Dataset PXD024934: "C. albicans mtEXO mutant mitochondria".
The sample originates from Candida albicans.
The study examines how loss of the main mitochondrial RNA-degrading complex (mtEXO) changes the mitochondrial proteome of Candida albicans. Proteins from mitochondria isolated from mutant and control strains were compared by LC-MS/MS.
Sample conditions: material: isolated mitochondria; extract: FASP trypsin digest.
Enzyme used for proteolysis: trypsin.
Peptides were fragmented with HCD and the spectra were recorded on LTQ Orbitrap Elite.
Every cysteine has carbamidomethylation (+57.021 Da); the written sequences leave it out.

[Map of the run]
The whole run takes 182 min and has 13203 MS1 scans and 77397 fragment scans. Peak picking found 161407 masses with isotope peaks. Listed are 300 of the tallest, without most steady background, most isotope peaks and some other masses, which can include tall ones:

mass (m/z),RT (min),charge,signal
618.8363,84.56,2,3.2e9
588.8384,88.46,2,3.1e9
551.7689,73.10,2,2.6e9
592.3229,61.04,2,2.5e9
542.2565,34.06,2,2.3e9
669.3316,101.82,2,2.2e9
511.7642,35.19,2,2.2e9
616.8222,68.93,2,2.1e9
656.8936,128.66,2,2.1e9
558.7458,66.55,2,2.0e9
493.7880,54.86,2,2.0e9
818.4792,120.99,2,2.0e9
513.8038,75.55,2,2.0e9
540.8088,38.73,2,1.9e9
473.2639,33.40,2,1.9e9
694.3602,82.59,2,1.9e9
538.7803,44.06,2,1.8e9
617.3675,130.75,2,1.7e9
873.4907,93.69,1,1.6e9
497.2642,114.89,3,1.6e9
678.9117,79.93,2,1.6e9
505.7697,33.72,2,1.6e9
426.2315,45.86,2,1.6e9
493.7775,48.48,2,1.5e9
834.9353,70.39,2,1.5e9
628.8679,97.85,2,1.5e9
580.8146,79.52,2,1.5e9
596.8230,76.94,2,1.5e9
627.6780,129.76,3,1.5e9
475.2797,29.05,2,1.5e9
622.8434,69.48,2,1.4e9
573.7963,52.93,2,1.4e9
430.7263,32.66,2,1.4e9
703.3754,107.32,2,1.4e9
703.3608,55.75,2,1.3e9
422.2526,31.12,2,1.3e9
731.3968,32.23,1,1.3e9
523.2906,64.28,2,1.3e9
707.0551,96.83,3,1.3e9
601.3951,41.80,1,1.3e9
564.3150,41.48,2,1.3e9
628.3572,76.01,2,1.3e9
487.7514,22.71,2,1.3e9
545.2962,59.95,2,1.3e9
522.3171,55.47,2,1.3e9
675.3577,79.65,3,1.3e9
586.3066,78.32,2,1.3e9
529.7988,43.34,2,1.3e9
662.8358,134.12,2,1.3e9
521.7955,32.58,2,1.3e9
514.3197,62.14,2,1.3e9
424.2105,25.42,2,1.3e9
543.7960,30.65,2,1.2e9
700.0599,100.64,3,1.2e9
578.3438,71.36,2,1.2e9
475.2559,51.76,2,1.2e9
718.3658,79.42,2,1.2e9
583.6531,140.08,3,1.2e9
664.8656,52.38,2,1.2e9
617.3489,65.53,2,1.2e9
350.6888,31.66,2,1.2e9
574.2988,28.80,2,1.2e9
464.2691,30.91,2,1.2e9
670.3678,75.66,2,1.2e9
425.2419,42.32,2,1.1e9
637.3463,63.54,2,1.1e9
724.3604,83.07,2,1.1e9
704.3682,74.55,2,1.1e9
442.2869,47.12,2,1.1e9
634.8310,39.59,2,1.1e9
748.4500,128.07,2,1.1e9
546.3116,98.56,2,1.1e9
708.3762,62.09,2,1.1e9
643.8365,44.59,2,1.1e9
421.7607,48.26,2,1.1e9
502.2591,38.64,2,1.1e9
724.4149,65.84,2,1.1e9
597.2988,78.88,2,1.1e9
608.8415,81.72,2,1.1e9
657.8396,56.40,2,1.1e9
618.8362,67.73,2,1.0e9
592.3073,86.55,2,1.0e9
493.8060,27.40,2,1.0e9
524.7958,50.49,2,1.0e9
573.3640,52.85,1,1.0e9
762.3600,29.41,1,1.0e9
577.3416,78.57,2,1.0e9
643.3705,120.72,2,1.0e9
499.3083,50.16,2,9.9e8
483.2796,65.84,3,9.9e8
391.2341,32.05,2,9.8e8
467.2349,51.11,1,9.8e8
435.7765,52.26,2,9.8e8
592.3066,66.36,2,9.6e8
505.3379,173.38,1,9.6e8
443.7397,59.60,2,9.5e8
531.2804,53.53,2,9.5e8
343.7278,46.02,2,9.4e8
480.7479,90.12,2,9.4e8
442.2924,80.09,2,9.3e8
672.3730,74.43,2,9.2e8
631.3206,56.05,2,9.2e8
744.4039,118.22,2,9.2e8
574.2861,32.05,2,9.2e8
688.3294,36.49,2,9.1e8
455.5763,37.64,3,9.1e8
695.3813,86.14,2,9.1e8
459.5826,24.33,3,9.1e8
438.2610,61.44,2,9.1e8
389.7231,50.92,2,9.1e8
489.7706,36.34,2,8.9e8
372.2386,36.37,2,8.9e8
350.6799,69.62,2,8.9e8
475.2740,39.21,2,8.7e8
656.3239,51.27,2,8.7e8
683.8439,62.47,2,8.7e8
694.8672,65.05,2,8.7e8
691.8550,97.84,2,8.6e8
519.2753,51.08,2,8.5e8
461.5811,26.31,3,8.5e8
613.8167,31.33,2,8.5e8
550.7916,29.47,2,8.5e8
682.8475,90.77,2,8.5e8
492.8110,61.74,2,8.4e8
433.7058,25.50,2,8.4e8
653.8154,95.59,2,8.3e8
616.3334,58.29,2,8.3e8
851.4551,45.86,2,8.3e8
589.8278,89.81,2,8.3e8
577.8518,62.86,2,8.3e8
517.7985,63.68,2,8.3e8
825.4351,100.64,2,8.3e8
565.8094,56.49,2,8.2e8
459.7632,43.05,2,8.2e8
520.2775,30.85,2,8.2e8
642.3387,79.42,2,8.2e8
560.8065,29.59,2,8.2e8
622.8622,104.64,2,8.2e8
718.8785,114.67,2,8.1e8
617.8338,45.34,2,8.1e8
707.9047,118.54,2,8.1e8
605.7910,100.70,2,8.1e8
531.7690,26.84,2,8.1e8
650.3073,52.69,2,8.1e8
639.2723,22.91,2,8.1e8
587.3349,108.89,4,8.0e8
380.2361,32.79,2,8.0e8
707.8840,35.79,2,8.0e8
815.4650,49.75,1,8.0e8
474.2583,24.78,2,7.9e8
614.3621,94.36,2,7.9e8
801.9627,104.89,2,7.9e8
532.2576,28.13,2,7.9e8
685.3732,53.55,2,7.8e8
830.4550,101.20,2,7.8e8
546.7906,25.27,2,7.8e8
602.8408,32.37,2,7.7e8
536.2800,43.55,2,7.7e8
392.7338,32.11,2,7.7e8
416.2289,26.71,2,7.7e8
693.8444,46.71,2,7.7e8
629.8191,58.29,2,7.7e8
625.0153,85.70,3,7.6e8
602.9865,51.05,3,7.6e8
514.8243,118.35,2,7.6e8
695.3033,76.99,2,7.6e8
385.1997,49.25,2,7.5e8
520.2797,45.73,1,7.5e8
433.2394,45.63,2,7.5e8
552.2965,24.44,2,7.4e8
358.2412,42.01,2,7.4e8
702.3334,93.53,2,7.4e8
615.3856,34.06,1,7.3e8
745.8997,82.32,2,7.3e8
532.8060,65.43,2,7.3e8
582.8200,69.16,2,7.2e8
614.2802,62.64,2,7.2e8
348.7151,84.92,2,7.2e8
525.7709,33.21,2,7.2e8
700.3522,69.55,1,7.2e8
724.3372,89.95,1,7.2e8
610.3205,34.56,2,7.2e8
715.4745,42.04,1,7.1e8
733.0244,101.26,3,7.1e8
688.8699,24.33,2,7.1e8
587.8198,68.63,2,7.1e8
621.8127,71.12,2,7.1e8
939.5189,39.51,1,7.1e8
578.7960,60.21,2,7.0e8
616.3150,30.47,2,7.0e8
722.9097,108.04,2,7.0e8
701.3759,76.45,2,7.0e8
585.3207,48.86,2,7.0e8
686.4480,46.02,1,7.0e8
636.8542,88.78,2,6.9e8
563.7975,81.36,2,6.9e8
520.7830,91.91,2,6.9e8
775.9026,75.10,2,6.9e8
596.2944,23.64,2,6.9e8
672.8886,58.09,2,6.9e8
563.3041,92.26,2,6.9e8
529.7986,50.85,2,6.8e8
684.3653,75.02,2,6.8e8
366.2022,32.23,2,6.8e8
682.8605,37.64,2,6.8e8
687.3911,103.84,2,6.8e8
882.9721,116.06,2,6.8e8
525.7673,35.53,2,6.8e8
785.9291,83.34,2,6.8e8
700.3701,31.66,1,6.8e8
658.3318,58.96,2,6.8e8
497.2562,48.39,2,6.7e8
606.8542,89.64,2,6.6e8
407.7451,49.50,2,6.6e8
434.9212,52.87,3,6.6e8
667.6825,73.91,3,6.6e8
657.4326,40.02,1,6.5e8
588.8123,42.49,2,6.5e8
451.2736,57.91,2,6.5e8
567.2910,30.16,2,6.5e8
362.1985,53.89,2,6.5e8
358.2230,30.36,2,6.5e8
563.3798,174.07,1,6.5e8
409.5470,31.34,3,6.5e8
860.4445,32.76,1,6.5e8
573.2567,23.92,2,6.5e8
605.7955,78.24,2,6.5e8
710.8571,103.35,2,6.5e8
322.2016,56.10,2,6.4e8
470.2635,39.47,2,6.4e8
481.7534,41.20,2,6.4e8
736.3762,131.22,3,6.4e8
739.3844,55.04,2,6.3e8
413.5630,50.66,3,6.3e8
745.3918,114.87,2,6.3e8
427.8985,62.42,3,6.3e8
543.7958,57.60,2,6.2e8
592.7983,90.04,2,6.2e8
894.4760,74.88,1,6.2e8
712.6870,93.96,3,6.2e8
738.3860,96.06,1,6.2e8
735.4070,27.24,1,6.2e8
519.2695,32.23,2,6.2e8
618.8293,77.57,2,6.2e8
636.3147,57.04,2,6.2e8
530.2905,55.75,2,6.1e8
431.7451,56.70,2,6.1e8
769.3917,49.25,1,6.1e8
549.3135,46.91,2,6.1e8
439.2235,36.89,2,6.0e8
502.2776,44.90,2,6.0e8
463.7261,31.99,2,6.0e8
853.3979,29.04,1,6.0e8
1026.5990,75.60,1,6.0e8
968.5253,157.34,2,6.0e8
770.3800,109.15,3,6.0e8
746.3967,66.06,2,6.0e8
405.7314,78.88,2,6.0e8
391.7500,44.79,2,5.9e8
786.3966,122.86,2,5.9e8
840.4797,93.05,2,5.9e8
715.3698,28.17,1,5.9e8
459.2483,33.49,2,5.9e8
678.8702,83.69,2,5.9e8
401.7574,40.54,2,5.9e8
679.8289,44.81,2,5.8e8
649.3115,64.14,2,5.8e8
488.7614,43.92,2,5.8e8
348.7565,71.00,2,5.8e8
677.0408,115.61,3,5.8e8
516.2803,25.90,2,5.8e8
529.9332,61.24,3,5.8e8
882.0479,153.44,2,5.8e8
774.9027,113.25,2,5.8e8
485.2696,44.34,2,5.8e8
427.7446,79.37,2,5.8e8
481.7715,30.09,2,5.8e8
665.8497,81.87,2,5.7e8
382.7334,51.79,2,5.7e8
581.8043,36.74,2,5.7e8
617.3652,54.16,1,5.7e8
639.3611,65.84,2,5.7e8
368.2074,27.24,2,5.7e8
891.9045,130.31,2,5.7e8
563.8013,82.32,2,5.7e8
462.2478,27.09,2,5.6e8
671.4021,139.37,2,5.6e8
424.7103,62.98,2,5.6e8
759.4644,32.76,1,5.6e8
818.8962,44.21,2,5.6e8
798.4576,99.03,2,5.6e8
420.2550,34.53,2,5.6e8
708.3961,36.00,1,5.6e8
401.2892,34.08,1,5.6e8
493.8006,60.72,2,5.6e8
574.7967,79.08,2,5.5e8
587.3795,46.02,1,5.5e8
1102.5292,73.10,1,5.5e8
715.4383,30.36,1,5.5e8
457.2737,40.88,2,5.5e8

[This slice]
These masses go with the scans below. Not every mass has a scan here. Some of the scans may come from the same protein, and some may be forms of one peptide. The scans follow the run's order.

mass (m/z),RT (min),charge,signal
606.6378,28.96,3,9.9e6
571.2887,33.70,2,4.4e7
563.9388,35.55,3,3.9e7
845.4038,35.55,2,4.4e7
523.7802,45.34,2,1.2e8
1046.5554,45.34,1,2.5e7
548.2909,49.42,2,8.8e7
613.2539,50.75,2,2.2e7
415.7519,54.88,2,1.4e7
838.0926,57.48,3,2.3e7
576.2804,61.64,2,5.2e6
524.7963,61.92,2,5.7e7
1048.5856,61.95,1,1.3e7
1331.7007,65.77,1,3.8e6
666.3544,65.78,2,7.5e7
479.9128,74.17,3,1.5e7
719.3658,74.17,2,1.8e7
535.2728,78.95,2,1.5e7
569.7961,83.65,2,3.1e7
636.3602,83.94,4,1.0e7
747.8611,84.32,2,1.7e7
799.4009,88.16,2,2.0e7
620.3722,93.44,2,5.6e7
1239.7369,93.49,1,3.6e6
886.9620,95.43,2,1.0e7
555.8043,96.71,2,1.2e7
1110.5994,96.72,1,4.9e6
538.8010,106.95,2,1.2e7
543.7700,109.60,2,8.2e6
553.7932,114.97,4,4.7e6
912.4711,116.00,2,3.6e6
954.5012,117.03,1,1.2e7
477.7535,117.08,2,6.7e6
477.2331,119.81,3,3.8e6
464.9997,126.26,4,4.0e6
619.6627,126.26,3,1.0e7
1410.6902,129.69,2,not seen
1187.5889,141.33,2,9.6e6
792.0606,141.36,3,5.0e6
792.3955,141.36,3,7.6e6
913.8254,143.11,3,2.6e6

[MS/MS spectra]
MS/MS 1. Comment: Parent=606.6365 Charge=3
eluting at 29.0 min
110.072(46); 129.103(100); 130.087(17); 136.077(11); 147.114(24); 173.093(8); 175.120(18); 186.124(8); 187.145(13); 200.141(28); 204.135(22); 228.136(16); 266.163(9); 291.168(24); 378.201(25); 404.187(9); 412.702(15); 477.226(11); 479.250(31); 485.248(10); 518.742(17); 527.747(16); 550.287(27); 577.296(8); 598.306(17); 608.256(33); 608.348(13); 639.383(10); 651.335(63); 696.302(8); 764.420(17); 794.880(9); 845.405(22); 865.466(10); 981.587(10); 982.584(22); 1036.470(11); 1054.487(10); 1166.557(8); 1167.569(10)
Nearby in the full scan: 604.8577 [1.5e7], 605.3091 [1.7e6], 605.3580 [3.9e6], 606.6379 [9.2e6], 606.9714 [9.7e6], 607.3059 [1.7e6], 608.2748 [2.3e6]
Proposed peptide: KTGLDHGDETITATSSGK
ID confidence: secure, 99%
Protein: Emp24p (EMP24, Q59V63)
Fragment assignments: [(147.114, "y1"), (204.135, "y2"), (291.168, "y3"), (378.201, "y4"), (479.250, "y5"), (550.287, "y6"), (651.335, "y7"), (764.420, "y8"), (865.466, "y9"), (1166.557, "y12"), (794.880, "y16++"), (845.405, "y17++"), (412.702, "b8++"), (477.226, "b9++"), (1054.487, "b10"), (527.747, "b10++"), (1167.569, "b11"), (129.103, "y1-H2O"), (130.087, "y1-NH3"), (186.124, "y2-H2O"), (404.187, "b8-NH3++"), (1036.470, "b10-H2O"), (518.742, "b10-H2O++"), (173.093, "int(TA)"), (110.072, "imm H")]

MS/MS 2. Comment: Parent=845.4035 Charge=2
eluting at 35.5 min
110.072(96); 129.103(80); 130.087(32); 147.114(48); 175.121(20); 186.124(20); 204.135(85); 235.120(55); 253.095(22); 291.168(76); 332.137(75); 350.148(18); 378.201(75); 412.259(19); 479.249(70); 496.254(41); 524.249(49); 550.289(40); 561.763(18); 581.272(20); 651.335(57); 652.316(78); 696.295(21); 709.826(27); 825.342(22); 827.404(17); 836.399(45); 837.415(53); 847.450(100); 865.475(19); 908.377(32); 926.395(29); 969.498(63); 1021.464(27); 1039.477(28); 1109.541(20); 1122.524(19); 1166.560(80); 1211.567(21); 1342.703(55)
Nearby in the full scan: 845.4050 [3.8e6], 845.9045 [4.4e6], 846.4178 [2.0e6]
Against scan 1, this peptide measures about 128.10 Da lighter. The peaks in common include that scan's y2, y3, y4, y5, y6, y7, y9 and y12. Moved by the same mass: that scan's b10 to 926.395 (b9 here), b11 to 1039.477 (b10 here).
Proposed peptide: TGLDHGDETITATSSGK
ID confidence: secure, 99%
Protein: Emp24p (EMP24, Q59V63)
Fragment assignments: [(147.114, "y1"), (204.135, "y2"), (291.168, "y3"), (378.201, "y4"), (479.249, "y5"), (550.289, "y6"), (651.335, "y7"), (865.475, "y9"), (1109.541, "y11"), (1166.560, "y12"), (652.316, "y13++"), (709.826, "y14++"), (524.249, "b5"), (581.272, "b6"), (696.295, "b7"), (825.342, "b8"), (926.395, "b9"), (1039.477, "b10"), (1211.567, "b12"), (129.103, "y1-H2O"), (130.087, "y1-NH3"), (186.124, "y2-H2O"), (847.450, "y9-H2O"), (908.377, "b9-H2O"), (1021.464, "b10-H2O"), (1122.524, "b11-H2O"), (561.763, "b11-H2O++"), (496.254, "a5"), (836.399, "p-H2O++"), (253.095, "int(DH)"), (110.072, "imm H")]

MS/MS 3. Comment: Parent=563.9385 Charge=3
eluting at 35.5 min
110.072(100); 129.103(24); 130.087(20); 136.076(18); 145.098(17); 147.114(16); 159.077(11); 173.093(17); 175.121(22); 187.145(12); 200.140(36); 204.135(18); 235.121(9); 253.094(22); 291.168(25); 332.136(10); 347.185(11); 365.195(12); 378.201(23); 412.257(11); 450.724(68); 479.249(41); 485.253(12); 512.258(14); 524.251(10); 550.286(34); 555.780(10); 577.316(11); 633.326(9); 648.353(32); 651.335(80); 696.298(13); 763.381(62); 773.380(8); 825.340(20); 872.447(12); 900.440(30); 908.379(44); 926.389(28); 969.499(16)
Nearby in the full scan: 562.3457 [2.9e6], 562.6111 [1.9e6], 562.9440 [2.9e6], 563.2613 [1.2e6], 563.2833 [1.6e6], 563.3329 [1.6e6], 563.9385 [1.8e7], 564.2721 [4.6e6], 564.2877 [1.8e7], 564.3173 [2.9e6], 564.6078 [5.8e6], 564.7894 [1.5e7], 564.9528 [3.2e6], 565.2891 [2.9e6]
The same neutral mass as scan 2, in a different charge state and at about the same time. The peaks in common include scan 2's b9, y1, y2, y3, y4, y5, y6 and y7.
Proposed peptide: TGLDHGDETITATSSGK
ID confidence: secure, 99%
Protein: Emp24p (EMP24, Q59V63)
Fragment assignments: [(147.114, "y1"), (204.135, "y2"), (291.168, "y3"), (378.201, "y4"), (479.249, "y5"), (550.286, "y6"), (651.335, "y7"), (159.077, "b2"), (524.251, "b5"), (696.298, "b7"), (825.340, "b8"), (926.389, "b9"), (129.103, "y1-H2O"), (130.087, "y1-NH3"), (633.326, "y7-H2O"), (908.379, "b9-H2O"), (145.098, "int(TA-CO)"), (173.093, "int(TA)"), (253.094, "int(DH)"), (110.072, "imm H")]

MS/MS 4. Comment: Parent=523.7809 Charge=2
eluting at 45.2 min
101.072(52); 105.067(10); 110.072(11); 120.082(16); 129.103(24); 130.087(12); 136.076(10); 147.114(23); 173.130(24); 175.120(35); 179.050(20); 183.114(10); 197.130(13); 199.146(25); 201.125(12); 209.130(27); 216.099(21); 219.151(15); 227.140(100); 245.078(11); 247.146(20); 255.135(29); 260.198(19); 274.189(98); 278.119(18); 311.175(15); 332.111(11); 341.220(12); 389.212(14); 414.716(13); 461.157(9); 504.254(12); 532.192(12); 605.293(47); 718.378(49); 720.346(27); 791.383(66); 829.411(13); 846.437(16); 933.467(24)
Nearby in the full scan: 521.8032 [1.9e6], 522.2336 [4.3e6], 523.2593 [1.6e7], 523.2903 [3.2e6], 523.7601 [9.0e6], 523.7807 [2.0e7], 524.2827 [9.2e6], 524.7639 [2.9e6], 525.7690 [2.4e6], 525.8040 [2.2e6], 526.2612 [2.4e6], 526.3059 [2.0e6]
Proposed peptide: LSQLTDDVR
ID confidence: secure, 99%
Protein: Emp24p (EMP24, Q59V63)
Fragment assignments: [(175.120, "y1"), (274.189, "y2"), (605.293, "y5"), (718.378, "y6"), (846.437, "y7"), (933.467, "y8"), (201.125, "b2"), (829.411, "y7-NH3"), (414.716, "y7-H2O++"), (183.114, "b2-H2O"), (311.175, "b3-H2O"), (173.130, "a2"), (332.111, "int(TDD)"), (101.072, "imm Q")]

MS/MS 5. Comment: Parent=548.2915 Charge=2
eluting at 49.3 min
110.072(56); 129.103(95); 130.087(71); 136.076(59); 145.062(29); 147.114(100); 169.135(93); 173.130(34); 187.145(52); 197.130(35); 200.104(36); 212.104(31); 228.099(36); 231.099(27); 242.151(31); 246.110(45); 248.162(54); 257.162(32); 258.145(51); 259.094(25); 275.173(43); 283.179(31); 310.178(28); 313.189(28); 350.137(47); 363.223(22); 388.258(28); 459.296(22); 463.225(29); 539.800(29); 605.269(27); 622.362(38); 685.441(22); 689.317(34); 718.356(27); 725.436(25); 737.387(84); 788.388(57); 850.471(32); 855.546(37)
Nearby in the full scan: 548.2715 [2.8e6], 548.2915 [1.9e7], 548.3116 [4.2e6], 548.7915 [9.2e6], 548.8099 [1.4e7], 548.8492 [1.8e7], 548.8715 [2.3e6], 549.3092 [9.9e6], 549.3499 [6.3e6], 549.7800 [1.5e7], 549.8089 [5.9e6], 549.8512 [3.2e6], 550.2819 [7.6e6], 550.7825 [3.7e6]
Proposed peptide: SGTLDYAIQK
ID confidence: secure, 99%
Protein: Emp24p (EMP24, Q59V63)
Fragment assignments: [(147.114, "y1"), (275.173, "y2"), (388.258, "y3"), (459.296, "y4"), (622.362, "y5"), (737.387, "y6"), (850.471, "y7"), (145.062, "b2"), (246.110, "b3"), (129.103, "y1-H2O"), (130.087, "y1-NH3"), (257.162, "y2-H2O"), (258.145, "y2-NH3"), (228.099, "b3-H2O"), (313.189, "int(AIQ)"), (350.137, "int(DYA)"), (136.076, "imm Y")]

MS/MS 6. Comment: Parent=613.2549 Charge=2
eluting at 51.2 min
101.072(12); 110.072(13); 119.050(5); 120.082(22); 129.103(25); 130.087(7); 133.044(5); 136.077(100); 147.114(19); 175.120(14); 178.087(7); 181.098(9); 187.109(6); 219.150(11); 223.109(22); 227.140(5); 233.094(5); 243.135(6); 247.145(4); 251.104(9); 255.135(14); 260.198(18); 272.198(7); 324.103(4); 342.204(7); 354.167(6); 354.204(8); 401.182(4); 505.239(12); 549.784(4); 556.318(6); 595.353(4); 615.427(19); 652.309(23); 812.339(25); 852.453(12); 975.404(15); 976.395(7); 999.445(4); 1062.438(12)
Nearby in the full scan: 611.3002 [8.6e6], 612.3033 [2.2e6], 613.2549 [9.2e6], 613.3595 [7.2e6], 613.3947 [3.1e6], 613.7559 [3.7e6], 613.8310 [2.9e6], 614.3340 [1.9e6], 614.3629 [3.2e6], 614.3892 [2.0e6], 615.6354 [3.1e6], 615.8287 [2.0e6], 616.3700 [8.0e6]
Proposed peptide: YSYCFSNER
ID confidence: secure, 99%
Protein: Emp24p (EMP24, Q59V63)
Fragment assignments: [(175.120, "y1"), (505.239, "y4"), (652.309, "y5"), (812.339, "y6"), (975.404, "y7"), (1062.438, "y8"), (251.104, "b2"), (401.182, "y3-NH3"), (233.094, "b2-H2O"), (223.109, "a2"), (324.103, "int(YC)"), (120.082, "imm F"), (133.044, "imm C(cam)"), (136.077, "imm Y")]

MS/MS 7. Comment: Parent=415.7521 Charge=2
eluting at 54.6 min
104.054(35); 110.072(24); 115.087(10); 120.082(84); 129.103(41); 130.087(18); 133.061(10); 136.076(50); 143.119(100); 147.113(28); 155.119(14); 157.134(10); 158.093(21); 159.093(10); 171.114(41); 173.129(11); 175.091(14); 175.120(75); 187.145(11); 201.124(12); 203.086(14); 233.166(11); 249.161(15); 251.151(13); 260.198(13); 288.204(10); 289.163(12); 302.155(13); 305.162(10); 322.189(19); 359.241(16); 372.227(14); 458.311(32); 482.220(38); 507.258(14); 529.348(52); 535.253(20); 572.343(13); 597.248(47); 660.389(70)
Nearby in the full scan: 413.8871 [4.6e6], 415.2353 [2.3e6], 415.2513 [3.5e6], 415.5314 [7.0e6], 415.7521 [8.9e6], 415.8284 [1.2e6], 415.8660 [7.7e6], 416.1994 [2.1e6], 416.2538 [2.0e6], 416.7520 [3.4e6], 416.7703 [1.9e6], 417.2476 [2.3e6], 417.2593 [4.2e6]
Proposed peptide: AVMAVALR
ID confidence: secure, 99%
Protein: AB hydrolase-1 domain-containing protein (CAALFM_C110690WA, Q59WE9)
Fragment assignments: [(175.120, "y1"), (288.204, "y2"), (359.241, "y3"), (458.311, "y4"), (529.348, "y5"), (660.389, "y6"), (171.114, "b2"), (302.155, "b3"), (158.093, "y1-NH3"), (322.189, "y6-NH3++"), (143.119, "a2"), (175.091, "int(MA-CO)"), (203.086, "int(MA)"), (104.054, "imm M")]

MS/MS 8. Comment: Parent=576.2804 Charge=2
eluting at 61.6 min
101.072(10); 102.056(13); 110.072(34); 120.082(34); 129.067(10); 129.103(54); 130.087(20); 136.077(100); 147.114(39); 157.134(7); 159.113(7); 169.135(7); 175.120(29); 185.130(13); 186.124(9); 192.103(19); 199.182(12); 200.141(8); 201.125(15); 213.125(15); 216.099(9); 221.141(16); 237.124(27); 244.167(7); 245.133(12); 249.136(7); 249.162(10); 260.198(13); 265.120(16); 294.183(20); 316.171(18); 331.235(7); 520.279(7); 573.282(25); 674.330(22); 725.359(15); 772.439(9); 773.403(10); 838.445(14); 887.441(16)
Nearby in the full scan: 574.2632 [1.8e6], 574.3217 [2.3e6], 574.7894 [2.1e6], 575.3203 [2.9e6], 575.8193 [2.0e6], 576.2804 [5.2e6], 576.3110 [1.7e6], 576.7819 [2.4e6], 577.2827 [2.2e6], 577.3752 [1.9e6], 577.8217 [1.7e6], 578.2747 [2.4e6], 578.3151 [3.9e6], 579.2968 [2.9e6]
Proposed peptide: YTNVTPWDR
ID confidence: secure, 99%
Protein: protein-tyrosine-phosphatase (PTP1, Q5A399)
Fragment assignments: [(175.120, "y1"), (573.282, "y4"), (674.330, "y5"), (773.403, "y6"), (887.441, "y7"), (265.120, "b2"), (237.124, "a2"), (136.077, "imm Y")]

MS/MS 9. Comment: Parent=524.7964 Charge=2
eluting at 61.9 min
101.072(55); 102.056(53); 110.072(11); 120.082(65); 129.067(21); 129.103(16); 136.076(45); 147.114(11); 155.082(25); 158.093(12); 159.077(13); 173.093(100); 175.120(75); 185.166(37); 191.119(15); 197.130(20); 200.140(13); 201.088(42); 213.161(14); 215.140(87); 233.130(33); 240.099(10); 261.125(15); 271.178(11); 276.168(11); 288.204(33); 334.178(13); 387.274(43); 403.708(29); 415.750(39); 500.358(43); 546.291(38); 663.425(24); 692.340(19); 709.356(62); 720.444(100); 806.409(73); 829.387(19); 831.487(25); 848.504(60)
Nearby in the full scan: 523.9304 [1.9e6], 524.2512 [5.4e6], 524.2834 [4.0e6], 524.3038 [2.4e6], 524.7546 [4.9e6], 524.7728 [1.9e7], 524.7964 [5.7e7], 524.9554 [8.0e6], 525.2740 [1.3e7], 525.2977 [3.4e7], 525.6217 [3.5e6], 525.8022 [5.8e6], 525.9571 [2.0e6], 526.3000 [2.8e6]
Proposed peptide: AEQGYLVIR
ID confidence: secure, 99%
Protein: Emp24p (EMP24, Q59V63)
Fragment assignments: [(175.120, "y1"), (288.204, "y2"), (387.274, "y3"), (500.358, "y4"), (663.425, "y5"), (720.444, "y6"), (848.504, "y7"), (201.088, "b2"), (158.093, "y1-NH3"), (271.178, "y2-NH3"), (173.093, "a2"), (185.166, "int(LV-CO)"), (213.161, "int(LV)"), (334.178, "int(GYL)"), (101.072, "imm Q"), (102.056, "imm E"), (136.076, "imm Y")]

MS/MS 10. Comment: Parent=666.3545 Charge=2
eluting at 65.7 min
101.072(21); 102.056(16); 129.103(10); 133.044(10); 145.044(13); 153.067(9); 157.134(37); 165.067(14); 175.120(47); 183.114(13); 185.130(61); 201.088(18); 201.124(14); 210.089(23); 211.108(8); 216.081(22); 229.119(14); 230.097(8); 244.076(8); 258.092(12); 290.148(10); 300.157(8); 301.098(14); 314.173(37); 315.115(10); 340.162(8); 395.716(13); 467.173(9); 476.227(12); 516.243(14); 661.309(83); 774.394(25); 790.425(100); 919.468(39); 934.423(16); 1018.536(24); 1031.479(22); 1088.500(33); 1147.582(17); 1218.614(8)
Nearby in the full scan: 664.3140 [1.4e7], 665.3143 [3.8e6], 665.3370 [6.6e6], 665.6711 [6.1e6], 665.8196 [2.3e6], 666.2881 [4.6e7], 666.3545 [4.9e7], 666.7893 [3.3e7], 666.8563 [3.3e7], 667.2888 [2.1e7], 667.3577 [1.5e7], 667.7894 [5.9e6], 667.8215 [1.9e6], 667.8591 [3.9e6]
Proposed peptide: LAEVEPNQYIR
ID confidence: secure, 99%
Protein: AB hydrolase-1 domain-containing protein (CAALFM_C110690WA, Q59WE9)
Fragment assignments: [(175.120, "y1"), (790.425, "y6"), (395.716, "y6++"), (919.468, "y7"), (1018.536, "y8"), (1147.582, "y9"), (1218.614, "y10"), (185.130, "b2"), (314.173, "b3"), (157.134, "a2"), (201.088, "int(AE)"), (201.124, "int(EV-CO)"), (211.108, "int(EV-H2O)"), (229.119, "int(EV)"), (300.157, "int(AEV)"), (340.162, "int(PNQ)"), (101.072, "imm Q"), (102.056, "imm E")]

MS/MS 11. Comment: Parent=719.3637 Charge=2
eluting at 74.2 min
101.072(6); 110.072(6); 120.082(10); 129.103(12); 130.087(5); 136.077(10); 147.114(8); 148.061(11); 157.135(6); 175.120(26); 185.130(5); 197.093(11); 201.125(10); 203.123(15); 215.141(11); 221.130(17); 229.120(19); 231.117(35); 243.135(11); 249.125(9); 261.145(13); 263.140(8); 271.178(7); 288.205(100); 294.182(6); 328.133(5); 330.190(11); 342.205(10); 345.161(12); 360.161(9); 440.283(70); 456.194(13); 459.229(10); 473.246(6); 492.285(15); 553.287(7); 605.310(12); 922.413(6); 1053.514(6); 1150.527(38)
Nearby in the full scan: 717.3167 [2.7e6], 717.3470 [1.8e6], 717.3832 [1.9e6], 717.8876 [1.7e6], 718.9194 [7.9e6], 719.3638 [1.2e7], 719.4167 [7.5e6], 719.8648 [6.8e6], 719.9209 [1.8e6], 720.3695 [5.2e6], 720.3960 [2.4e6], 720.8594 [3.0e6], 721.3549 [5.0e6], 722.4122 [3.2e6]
Proposed peptide: LDRDVYCLDLR
ID confidence: secure, 99%
Protein: AB hydrolase-1 domain-containing protein (CAALFM_C110690WA, Q59WE9)
Fragment assignments: [(175.120, "y1"), (288.205, "y2"), (1053.514, "y8"), (605.310, "y9++"), (229.120, "b2"), (922.413, "b7"), (1150.527, "b9"), (271.178, "y2-NH3"), (201.125, "a2"), (342.205, "int(LDL)"), (136.077, "imm Y")]

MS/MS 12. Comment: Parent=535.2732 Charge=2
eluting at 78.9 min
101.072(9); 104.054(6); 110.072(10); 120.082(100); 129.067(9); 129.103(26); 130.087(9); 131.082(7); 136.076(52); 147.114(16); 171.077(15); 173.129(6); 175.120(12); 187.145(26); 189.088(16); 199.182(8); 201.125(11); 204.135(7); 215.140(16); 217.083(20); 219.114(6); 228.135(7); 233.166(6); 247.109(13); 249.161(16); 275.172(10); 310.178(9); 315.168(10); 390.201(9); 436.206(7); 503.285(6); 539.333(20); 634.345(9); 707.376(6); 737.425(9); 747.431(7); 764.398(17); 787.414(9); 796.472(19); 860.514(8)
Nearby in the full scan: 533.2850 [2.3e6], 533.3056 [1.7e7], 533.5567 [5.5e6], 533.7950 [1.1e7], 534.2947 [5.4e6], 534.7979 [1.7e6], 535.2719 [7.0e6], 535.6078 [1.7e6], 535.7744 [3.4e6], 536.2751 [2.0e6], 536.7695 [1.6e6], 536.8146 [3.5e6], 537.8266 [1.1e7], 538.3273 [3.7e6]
Proposed peptide: GTFGGFIDAGK
ID confidence: secure, 99%
Protein: Mitochondrial thiamine pyrophosphate carrier 1 (LEU5, A0A1D8PG00)
Fragment assignments: [(147.114, "y1"), (204.135, "y2"), (275.172, "y3"), (390.201, "y4"), (503.285, "y5"), (707.376, "y7"), (764.398, "y8"), (129.103, "y1-H2O"), (130.087, "y1-NH3"), (131.082, "a2"), (120.082, "imm F")]

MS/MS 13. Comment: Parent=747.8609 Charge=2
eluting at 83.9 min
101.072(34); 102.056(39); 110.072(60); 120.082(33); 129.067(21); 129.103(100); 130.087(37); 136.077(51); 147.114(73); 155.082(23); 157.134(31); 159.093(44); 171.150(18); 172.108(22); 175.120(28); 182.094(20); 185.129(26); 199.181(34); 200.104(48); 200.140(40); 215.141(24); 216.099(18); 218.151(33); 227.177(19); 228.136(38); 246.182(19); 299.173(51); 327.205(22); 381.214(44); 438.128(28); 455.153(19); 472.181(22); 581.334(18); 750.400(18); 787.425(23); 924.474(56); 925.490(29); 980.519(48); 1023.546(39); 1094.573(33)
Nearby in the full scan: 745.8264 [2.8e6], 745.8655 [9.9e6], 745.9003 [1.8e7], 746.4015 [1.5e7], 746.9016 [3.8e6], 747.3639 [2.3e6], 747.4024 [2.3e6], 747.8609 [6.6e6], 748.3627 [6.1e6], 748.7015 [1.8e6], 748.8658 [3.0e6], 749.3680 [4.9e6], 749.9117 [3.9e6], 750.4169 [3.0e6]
Proposed peptide: GDNNAVDDLSLYAK
ID confidence: secure, 99%
Protein: Signal peptidase complex catalytic subunit SEC11 (SEC11, Q5A869)
Fragment assignments: [(147.114, "y1"), (218.151, "y2"), (381.214, "y3"), (581.334, "y5"), (924.474, "y8"), (1023.546, "y9"), (1094.573, "y10"), (472.181, "b5"), (129.103, "y1-H2O"), (130.087, "y1-NH3"), (200.140, "y2-H2O"), (455.153, "b5-NH3"), (136.077, "imm Y")]

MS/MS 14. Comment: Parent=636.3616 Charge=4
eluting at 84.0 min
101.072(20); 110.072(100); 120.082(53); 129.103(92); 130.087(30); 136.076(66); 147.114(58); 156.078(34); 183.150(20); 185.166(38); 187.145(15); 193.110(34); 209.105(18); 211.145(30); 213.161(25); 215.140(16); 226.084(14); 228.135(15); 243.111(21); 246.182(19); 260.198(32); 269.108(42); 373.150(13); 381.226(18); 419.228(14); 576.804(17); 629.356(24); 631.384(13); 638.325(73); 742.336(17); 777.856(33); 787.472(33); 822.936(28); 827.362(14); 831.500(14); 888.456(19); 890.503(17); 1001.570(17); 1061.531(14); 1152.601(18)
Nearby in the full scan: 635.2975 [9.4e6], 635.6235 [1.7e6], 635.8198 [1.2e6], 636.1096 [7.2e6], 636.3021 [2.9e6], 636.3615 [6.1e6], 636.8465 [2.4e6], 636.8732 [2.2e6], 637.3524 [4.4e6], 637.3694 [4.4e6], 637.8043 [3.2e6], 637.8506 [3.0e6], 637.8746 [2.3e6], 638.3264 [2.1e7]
Proposed peptide: no peptide assigned

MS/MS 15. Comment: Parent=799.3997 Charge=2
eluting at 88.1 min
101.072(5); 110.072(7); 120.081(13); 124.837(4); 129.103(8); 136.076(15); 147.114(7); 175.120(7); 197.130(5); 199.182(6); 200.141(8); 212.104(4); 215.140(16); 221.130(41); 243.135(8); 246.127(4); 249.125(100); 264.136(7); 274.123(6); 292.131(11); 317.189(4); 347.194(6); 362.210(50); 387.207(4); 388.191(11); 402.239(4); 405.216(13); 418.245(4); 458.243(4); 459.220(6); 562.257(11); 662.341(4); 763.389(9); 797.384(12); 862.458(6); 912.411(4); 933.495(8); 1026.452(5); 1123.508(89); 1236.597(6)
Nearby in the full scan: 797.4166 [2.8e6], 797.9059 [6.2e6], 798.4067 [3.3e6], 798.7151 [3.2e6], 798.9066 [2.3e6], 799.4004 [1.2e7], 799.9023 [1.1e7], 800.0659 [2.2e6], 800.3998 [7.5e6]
Proposed peptide: TFLIPNDSYETAAR
ID confidence: secure, 99%
Protein: Mitochondrial thiamine pyrophosphate carrier 1 (LEU5, A0A1D8PG00)
Fragment assignments: [(175.120, "y1"), (418.245, "y4"), (797.384, "y7"), (912.411, "y8"), (1026.452, "y9"), (1123.508, "y10"), (562.257, "y10++"), (1236.597, "y11"), (249.125, "b2"), (362.210, "b3"), (221.130, "a2"), (212.104, "int(PN)"), (120.081, "imm F"), (136.076, "imm Y")]
Further peaks fit a co-eluting peptide: ELANSFAVTSDIAEK, charge 2, m/z 797.91; its peaks: y1 147.114, b2 243.135, y3 347.194, y6 662.341, y7 763.389, y8 862.458, y9 933.495

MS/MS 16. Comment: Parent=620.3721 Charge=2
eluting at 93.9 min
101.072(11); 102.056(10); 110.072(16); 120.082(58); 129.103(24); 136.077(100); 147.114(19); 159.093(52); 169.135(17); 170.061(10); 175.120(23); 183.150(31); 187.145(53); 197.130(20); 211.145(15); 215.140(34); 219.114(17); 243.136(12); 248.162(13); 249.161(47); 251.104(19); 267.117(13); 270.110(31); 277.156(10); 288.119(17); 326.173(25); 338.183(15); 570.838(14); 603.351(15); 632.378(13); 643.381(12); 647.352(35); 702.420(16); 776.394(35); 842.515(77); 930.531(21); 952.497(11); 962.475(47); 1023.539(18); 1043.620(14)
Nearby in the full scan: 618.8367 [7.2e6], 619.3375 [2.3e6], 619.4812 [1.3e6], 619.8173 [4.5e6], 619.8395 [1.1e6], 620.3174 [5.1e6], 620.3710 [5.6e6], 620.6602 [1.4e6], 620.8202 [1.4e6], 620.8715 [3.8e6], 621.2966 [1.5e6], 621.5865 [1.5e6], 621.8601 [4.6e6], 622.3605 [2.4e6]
Proposed peptide: VPLDIVGNAITK
ID confidence: probable, 90%
Protein: AB hydrolase-1 domain-containing protein (CAALFM_C110690WA, Q59WE9)
Fragment assignments: [(147.114, "y1"), (248.162, "y2"), (603.351, "y6"), (702.420, "y7"), (930.531, "y9"), (1043.620, "y10"), (570.838, "y11++"), (197.130, "b2"), (129.103, "y1-H2O"), (169.135, "a2")]

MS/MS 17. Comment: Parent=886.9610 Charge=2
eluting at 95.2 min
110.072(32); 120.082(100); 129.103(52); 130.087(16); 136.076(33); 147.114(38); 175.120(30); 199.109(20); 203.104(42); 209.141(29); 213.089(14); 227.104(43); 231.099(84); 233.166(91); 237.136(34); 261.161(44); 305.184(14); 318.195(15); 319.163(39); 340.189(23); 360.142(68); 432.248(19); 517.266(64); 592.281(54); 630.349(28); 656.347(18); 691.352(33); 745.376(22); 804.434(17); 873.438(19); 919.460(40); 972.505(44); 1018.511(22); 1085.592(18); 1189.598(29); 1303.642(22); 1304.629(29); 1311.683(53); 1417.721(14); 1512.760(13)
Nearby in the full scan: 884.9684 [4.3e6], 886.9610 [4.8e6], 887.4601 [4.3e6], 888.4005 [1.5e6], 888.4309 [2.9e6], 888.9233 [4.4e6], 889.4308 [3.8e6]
Proposed peptide: FISNPEIVQDLPDSAK
ID confidence: secure, 99%
Protein: Sge1p (SGE1, A0A1D8PN41)
Fragment assignments: [(147.114, "y1"), (305.184, "y3"), (517.266, "y5"), (630.349, "y6"), (745.376, "y7"), (873.438, "y8"), (972.505, "y9"), (1085.592, "y10"), (1311.683, "y12"), (656.347, "y12++"), (1512.760, "y14"), (261.161, "b2"), (129.103, "y1-H2O"), (130.087, "y1-NH3"), (233.166, "a2"), (199.109, "int(PE-CO)"), (213.089, "int(PD)"), (227.104, "int(PE)"), (340.189, "int(PEI)"), (120.082, "imm F")]

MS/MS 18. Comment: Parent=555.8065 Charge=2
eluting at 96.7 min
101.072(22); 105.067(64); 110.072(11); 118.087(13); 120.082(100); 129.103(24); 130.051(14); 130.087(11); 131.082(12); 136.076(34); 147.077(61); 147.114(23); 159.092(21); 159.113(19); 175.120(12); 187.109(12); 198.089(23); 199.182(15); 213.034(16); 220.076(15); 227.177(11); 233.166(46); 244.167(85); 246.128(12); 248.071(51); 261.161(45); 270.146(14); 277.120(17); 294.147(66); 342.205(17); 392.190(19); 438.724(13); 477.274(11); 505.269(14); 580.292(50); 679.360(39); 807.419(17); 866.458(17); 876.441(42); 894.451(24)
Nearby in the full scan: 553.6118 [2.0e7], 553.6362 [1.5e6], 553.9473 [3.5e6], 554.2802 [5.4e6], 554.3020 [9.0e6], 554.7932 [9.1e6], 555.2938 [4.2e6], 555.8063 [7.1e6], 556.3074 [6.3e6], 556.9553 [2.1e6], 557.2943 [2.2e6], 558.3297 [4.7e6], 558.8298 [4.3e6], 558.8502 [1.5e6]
Proposed peptide: RFFEVQSVV
ID confidence: secure, 99%
Protein: Emp24p (EMP24, Q59V63)
Fragment assignments: [(118.087, "y1"), (580.292, "b4"), (679.360, "b5"), (807.419, "b6"), (894.451, "b7"), (876.441, "b7-H2O"), (438.724, "b7-H2O++"), (866.458, "a7"), (101.072, "imm Q"), (120.082, "imm F")]

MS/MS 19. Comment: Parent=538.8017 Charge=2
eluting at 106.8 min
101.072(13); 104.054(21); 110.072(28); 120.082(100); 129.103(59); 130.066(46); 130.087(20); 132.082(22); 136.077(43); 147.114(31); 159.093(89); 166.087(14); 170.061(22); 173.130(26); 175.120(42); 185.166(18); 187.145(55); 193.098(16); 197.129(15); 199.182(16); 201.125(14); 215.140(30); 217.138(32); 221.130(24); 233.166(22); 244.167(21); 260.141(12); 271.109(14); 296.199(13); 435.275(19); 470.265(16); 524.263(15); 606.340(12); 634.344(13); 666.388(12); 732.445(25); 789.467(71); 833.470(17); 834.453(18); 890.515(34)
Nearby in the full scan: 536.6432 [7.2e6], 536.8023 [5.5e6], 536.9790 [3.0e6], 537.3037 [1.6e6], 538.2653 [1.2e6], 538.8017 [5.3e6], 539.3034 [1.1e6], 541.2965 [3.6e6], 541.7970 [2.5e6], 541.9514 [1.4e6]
Proposed peptide: WTGPSLFIR
ID confidence: secure, 99%
Protein: AB hydrolase-1 domain-containing protein (CAALFM_C110690WA, Q59WE9)
Fragment assignments: [(175.120, "y1"), (435.275, "y3"), (732.445, "y6"), (789.467, "y7"), (890.515, "y8"), (260.141, "a2"), (120.082, "imm F"), (159.093, "imm W")]

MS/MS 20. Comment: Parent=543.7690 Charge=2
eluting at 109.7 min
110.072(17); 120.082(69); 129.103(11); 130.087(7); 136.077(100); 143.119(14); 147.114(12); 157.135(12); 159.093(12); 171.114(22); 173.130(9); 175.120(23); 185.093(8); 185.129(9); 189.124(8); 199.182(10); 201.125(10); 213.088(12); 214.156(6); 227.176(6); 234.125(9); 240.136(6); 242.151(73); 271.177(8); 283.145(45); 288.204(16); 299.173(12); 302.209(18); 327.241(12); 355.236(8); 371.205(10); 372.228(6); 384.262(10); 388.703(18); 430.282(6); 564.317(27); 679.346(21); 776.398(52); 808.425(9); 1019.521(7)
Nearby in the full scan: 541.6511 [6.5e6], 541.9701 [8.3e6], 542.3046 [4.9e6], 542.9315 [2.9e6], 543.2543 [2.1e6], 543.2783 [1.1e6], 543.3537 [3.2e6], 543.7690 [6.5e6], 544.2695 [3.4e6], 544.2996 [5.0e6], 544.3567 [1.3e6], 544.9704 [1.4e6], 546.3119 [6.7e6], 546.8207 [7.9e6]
Proposed peptide: YFPDFELR
ID confidence: secure, 99%
Protein: AB hydrolase-1 domain-containing protein (CAALFM_C110690WA, Q59WE9)
Fragment assignments: [(175.120, "y1"), (288.204, "y2"), (564.317, "y4"), (679.346, "y5"), (776.398, "y6"), (388.703, "y6++"), (271.177, "y2-NH3"), (283.145, "a2"), (185.093, "int(PD-CO)"), (213.088, "int(PD)"), (120.082, "imm F"), (136.077, "imm Y")]

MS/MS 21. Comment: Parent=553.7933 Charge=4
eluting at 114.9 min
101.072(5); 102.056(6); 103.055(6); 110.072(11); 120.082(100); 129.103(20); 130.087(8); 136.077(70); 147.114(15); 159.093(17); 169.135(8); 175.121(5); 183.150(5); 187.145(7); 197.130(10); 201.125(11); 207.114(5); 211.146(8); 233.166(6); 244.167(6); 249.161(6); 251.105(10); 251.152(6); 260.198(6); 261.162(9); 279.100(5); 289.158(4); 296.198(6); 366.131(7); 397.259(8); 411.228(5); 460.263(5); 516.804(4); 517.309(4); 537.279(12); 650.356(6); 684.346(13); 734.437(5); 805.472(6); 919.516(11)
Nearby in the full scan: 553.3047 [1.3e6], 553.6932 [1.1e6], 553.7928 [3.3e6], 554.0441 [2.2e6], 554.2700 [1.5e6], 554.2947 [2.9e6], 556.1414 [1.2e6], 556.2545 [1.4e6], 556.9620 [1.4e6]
Proposed peptide: LPVVDGSFSDYINASHIHLK
ID confidence: probable, 90%
Protein: protein-tyrosine-phosphatase (PTP1, Q5A399)
Fragment assignments: [(147.114, "y1"), (260.198, "y2"), (397.259, "y3"), (734.437, "y6"), (805.472, "y7"), (919.516, "y8"), (460.263, "y8++"), (516.804, "y9++"), (211.146, "b2"), (129.103, "y1-H2O"), (130.087, "y1-NH3"), (650.356, "b7-H2O"), (183.150, "a2"), (169.135, "int(PV-CO)"), (197.130, "int(PV)"), (251.105, "int(DY-CO)"), (251.152, "int(HI)"), (279.100, "int(DY)"), (296.198, "int(PVV)"), (366.131, "int(SDY)"), (411.228, "int(PVVD)"), (110.072, "imm H"), (120.082, "imm F"), (136.077, "imm Y"), (517.309, "y9++ 13C")]

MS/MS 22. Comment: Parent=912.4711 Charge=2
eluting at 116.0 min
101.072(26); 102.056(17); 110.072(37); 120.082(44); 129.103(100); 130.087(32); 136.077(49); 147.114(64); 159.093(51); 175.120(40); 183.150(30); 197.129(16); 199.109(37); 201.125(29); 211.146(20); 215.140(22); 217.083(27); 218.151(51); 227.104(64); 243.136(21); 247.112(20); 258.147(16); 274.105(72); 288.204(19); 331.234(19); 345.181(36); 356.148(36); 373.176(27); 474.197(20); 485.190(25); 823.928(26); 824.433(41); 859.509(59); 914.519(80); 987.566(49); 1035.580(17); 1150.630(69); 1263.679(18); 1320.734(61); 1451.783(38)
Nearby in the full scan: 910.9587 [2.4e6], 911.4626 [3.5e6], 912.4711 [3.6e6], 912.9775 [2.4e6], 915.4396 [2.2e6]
Proposed peptide: TDGVMGLYQGNSVTLLR
ID confidence: secure, 99%
Protein: Mitochondrial thiamine pyrophosphate carrier 1 (LEU5, A0A1D8PG00)
Fragment assignments: [(175.120, "y1"), (288.204, "y2"), (859.509, "y8"), (987.566, "y9"), (1150.630, "y10"), (1320.734, "y12"), (1451.783, "y13"), (217.083, "b2"), (274.105, "b3"), (373.176, "b4"), (345.181, "a4"), (101.072, "imm Q"), (136.077, "imm Y")]

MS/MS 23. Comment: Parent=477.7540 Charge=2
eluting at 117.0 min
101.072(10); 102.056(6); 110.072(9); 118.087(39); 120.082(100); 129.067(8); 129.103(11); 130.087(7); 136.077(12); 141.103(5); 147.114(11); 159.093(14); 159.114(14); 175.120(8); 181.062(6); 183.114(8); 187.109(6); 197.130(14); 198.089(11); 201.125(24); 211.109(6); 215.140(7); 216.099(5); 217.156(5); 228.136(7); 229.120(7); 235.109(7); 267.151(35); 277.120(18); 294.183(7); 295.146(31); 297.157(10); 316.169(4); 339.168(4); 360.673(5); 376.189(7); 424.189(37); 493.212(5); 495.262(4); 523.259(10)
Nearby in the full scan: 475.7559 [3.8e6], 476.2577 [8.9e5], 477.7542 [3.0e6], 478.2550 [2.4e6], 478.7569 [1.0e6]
Against scan 18, the neutral mass is about 156.11 Da lighter. Recurring here: that scan's y1. Shifted by that mass: that scan's b4 to 424.189 (b3 here), b5 to 523.259 (b4 here).
Proposed peptide: FFEVQSVV
ID confidence: secure, 98%
Protein: Emp24p (EMP24, Q59V63)
Fragment assignments: [(118.087, "y1"), (217.156, "y2"), (295.146, "b2"), (424.189, "b3"), (523.259, "b4"), (267.151, "a2"), (495.262, "a4"), (159.114, "int(SV-CO)"), (187.109, "int(SV)"), (198.089, "int(QS-H2O)"), (201.125, "int(EV-CO)"), (211.109, "int(EV-H2O)"), (216.099, "int(QS)"), (228.136, "int(VQ)"), (229.120, "int(EV)"), (277.120, "int(FE)"), (376.189, "int(FEV)"), (101.072, "imm Q"), (102.056, "imm E"), (120.082, "imm F")]

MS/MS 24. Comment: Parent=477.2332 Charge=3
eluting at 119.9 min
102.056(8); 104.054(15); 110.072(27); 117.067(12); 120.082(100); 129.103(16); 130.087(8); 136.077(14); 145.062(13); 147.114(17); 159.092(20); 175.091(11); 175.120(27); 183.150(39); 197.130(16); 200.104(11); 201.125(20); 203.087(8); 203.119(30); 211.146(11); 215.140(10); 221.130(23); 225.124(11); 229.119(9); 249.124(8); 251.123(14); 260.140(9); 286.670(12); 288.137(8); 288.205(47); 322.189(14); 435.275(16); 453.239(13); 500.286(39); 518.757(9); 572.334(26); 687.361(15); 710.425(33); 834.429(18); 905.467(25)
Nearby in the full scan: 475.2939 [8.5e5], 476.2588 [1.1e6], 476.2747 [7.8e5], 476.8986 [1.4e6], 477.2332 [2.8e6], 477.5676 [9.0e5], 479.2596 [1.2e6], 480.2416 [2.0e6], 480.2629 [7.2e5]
Proposed peptide: SGTFMAFDHLFR via the M+1 peak
ID confidence: secure, 99%
Protein: protein-tyrosine-phosphatase (PTP1, Q5A399)
Fragment assignments: [(175.120, "y1"), (322.189, "y2"), (435.275, "y3"), (572.334, "y4"), (286.670, "y4++"), (687.361, "y5"), (834.429, "y6"), (905.467, "y7"), (453.239, "y7++"), (518.757, "y8++"), (145.062, "b2"), (117.067, "a2"), (175.091, "int(MA-CO)"), (203.087, "int(MA)"), (221.130, "int(TF-CO)"), (249.124, "int(TF)"), (104.054, "imm M"), (110.072, "imm H"), (120.082, "imm F")]

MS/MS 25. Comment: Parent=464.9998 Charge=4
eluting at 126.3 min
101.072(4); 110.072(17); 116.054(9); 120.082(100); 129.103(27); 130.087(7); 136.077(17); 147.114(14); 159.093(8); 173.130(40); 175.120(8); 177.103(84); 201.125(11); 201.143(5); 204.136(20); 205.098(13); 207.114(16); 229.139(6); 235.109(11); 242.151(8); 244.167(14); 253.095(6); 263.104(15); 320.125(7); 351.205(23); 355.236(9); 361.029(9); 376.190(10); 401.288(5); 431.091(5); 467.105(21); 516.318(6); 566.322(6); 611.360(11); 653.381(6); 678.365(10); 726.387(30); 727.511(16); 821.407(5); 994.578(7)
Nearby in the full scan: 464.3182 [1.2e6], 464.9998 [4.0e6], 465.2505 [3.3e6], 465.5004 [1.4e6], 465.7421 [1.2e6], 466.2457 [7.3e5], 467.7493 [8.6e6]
Proposed peptide: AGVSFYTHDLLHDILR
ID confidence: probable, 90%
Protein: Mitochondrial thiamine pyrophosphate carrier 1 (LEU5, A0A1D8PG00)
Fragment assignments: [(175.120, "y1"), (401.288, "y3"), (516.318, "y4"), (653.381, "y5"), (994.578, "y8"), (566.322, "y9++"), (101.072, "a2"), (110.072, "imm H"), (120.082, "imm F"), (136.077, "imm Y")]

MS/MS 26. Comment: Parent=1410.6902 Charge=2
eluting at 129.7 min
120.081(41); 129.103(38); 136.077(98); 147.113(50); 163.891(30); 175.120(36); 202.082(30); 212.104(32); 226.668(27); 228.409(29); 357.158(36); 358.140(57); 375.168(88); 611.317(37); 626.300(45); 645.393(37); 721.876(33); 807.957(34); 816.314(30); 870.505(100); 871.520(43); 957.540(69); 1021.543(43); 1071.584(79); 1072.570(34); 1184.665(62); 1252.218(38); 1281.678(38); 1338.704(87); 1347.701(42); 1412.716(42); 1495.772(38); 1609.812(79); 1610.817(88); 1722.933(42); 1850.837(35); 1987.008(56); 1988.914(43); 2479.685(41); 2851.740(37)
Proposed peptide: NPYNSEQYTIDFYINSPQGQTVLK via the M+1 peak
ID confidence: secure, 98%
Protein: Emp24p (EMP24, Q59V63)
Fragment assignments: [(147.113, "y1"), (645.393, "y6"), (870.505, "y8"), (957.540, "y9"), (1071.584, "y10"), (1184.665, "y11"), (1609.812, "y14"), (1722.933, "y15"), (1987.008, "y17"), (212.104, "b2"), (375.168, "b3"), (129.103, "y1-H2O"), (357.158, "b3-H2O"), (358.140, "b3-NH3"), (816.314, "b7-NH3"), (202.082, "int(NS)"), (611.317, "int(PQGQTV)"), (120.081, "imm F"), (136.077, "imm Y"), (1610.817, "y14 13C")]

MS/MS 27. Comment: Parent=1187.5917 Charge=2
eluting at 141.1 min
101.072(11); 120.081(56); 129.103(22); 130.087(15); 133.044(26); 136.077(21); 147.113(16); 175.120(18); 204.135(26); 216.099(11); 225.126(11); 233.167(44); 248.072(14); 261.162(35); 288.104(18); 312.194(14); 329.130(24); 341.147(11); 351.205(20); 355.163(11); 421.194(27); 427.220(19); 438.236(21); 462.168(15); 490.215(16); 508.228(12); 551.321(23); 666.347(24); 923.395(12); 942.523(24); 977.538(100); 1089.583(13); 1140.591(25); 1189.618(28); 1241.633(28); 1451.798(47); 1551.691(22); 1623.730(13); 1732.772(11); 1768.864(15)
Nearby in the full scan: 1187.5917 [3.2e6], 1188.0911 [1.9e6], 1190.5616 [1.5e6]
Proposed peptide: FICSVDNSPITYPTLDLSFGK
ID confidence: secure, 99%
Protein: AB hydrolase-1 domain-containing protein (CAALFM_C110690WA, Q59WE9)
Fragment assignments: [(147.113, "y1"), (204.135, "y2"), (351.205, "y3"), (438.236, "y4"), (551.321, "y5"), (666.347, "y6"), (977.538, "y9"), (1140.591, "y10"), (1241.633, "y11"), (1451.798, "y13"), (261.162, "b2"), (421.194, "b3"), (508.228, "b4"), (923.395, "b8"), (129.103, "y1-H2O"), (130.087, "y1-NH3"), (490.215, "b4-H2O"), (233.167, "a2"), (248.072, "int(CS)"), (312.194, "int(PIT)"), (427.220, "int(PTLD)"), (462.168, "int(CSVD)"), (120.081, "imm F"), (133.044, "imm C(cam)"), (136.077, "imm Y")]

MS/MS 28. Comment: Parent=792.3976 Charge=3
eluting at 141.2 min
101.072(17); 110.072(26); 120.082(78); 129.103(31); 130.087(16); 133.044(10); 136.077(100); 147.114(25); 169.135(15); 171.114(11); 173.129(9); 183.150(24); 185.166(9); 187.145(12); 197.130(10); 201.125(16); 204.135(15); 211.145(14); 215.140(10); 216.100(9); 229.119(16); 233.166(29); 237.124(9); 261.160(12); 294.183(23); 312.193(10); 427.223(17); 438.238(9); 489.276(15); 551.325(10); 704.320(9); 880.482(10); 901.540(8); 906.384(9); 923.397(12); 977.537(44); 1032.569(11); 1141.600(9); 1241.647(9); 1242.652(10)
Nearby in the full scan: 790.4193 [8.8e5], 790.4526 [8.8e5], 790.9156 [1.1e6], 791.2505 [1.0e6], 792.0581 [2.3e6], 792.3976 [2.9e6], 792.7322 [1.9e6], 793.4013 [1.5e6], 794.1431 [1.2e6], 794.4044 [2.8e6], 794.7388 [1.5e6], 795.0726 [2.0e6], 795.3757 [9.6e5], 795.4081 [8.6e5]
Proposed peptide: FICSVDNSPITYPTLDLSFGK via the M+1 peak
ID confidence: probable, 90%
Protein: AB hydrolase-1 domain-containing protein (CAALFM_C110690WA, Q59WE9)
Fragment assignments: [(147.114, "y1"), (204.135, "y2"), (438.238, "y4"), (551.325, "y5"), (880.482, "y8"), (977.537, "y9"), (489.276, "y9++"), (1241.647, "y11"), (261.160, "b2"), (923.397, "b8"), (129.103, "y1-H2O"), (130.087, "y1-NH3"), (233.166, "a2"), (173.129, "int(LS-CO)"), (183.150, "int(PI-CO)"), (187.145, "int(IT-CO)"), (197.130, "int(IT-H2O)"), (201.125, "int(LS)"), (211.145, "int(PI)"), (215.140, "int(IT)"), (229.119, "int(LD)"), (294.183, "int(PIT-H2O)"), (312.193, "int(PIT)"), (427.223, "int(PTLD)"), (120.082, "imm F"), (133.044, "imm C(cam)"), (136.077, "imm Y"), (1242.652, "y11 13C")]

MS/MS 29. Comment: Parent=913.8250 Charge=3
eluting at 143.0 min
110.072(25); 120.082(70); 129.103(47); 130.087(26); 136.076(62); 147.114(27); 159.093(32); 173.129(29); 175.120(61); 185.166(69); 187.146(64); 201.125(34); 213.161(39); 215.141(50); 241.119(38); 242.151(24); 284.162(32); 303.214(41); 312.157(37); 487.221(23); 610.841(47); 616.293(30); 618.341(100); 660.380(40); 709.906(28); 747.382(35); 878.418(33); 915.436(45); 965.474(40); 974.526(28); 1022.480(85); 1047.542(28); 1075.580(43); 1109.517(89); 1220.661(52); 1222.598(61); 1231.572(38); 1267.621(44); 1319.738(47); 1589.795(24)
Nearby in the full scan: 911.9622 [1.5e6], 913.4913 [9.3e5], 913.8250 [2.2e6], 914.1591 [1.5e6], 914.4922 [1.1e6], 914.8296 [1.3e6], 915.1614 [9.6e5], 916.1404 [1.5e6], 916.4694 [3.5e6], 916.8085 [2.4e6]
Proposed peptide: TLSVIANSHSPIVVVLSGSMEPAFQR
ID confidence: probable, 90%
Protein: Signal peptidase complex catalytic subunit SEC11 (SEC11, Q5A869)
Fragment assignments: [(175.120, "y1"), (618.341, "y5"), (747.382, "y6"), (878.418, "y7"), (1022.480, "y9"), (1109.517, "y10"), (1222.598, "y11"), (215.141, "b2"), (1220.661, "b12"), (610.841, "b12++"), (1319.738, "b13"), (660.380, "b13++"), (709.906, "b14++"), (284.162, "b3-H2O"), (187.146, "a2"), (173.129, "int(LS-CO)"), (185.166, "int(VI-CO)"), (201.125, "int(LS)"), (213.161, "int(VI)"), (110.072, "imm H"), (120.082, "imm F")]

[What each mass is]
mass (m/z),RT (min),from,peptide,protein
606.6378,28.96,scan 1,KTGLDHGDETITATSSGK,EMP24
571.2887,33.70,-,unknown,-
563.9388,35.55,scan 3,TGLDHGDETITATSSGK,EMP24
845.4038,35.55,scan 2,TGLDHGDETITATSSGK,EMP24
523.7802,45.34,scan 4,LSQLTDDVR,EMP24
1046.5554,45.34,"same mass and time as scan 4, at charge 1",LSQLTDDVR,EMP24
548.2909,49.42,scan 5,SGTLDYAIQK,EMP24
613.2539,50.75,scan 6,YSYCFSNER,EMP24
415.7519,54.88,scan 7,AVMAVALR,AB hydrolase-1 domain-containing protein (Q59WE9)
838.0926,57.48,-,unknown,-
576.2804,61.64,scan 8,YTNVTPWDR,PTP1
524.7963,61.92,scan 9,AEQGYLVIR,EMP24
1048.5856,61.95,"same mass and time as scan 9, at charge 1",AEQGYLVIR,EMP24
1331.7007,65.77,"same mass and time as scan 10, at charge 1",LAEVEPNQYIR,AB hydrolase-1 domain-containing protein (Q59WE9)
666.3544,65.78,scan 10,LAEVEPNQYIR,AB hydrolase-1 domain-containing protein (Q59WE9)
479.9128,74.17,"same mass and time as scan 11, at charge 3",LDRDVYCLDLR,AB hydrolase-1 domain-containing protein (Q59WE9)
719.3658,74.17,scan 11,LDRDVYCLDLR,AB hydrolase-1 domain-containing protein (Q59WE9)
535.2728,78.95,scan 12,GTFGGFIDAGK,LEU5
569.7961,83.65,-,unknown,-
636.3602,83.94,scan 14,unknown,-
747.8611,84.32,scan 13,GDNNAVDDLSLYAK,SEC11
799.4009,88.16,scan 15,TFLIPNDSYETAAR,LEU5
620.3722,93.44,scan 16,VPLDIVGNAITK,AB hydrolase-1 domain-containing protein (Q59WE9)
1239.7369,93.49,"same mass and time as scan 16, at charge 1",VPLDIVGNAITK,AB hydrolase-1 domain-containing protein (Q59WE9)
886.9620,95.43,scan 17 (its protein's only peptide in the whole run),FISNPEIVQDLPDSAK,SGE1 (rests on one peptide)
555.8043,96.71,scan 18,RFFEVQSVV,EMP24
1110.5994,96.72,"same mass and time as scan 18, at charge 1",RFFEVQSVV,EMP24
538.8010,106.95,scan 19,WTGPSLFIR,AB hydrolase-1 domain-containing protein (Q59WE9)
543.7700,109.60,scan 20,YFPDFELR,AB hydrolase-1 domain-containing protein (Q59WE9)
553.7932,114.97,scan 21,LPVVDGSFSDYINASHIHLK,PTP1
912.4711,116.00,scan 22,TDGVMGLYQGNSVTLLR,LEU5
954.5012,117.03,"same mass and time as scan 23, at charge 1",FFEVQSVV,EMP24
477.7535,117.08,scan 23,FFEVQSVV,EMP24
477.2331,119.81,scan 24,SGTFMAFDHLFR via the M+1 peak,PTP1
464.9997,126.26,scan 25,AGVSFYTHDLLHDILR,LEU5
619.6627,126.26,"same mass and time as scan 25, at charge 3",AGVSFYTHDLLHDILR,LEU5
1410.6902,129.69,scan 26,NPYNSEQYTIDFYINSPQGQTVLK via the M+1 peak,EMP24
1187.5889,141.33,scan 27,FICSVDNSPITYPTLDLSFGK,AB hydrolase-1 domain-containing protein (Q59WE9)
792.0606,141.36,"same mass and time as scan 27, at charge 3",FICSVDNSPITYPTLDLSFGK,AB hydrolase-1 domain-containing protein (Q59WE9)
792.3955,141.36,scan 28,FICSVDNSPITYPTLDLSFGK via the M+1 peak,AB hydrolase-1 domain-containing protein (Q59WE9)
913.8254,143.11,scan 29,TLSVIANSHSPIVVVLSGSMEPAFQR,SEC11

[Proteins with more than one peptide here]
- Scans 1, 2, 3, 4, 5, 6, 9, 18, 23 and 26: 9 peptides of Emp24p (EMP24, Q59V63). These scans cover residues 51-101, 126-153 and 192-200 of its 200 residues.
- Scans 7, 10, 11, 16, 19, 20, 27 and 28: 7 peptides of AB hydrolase-1 domain-containing protein (CAALFM_C110690WA, Q59WE9). These scans cover residues 90-100, 146-153, 160-180, 204-214, 234-245, 260-268 and 286-293 of its 324 residues.
- Scans 8, 21 and 24: 3 peptides of protein-tyrosine-phosphatase (PTP1, Q5A399). These scans cover residues 107-115, 120-139 and 307-318 of its 372 residues.
- Scans 12, 15, 22 and 25: 4 peptides of Mitochondrial thiamine pyrophosphate carrier 1 (LEU5, A0A1D8PG00). These scans cover residues 101-111, 116-132, 149-162 and 269-284 of its 408 residues.
- Scans 13 and 29: 2 peptides of Signal peptidase complex catalytic subunit SEC11 (SEC11, Q5A869). These scans cover residues 26-51 and 101-114 of its 166 residues.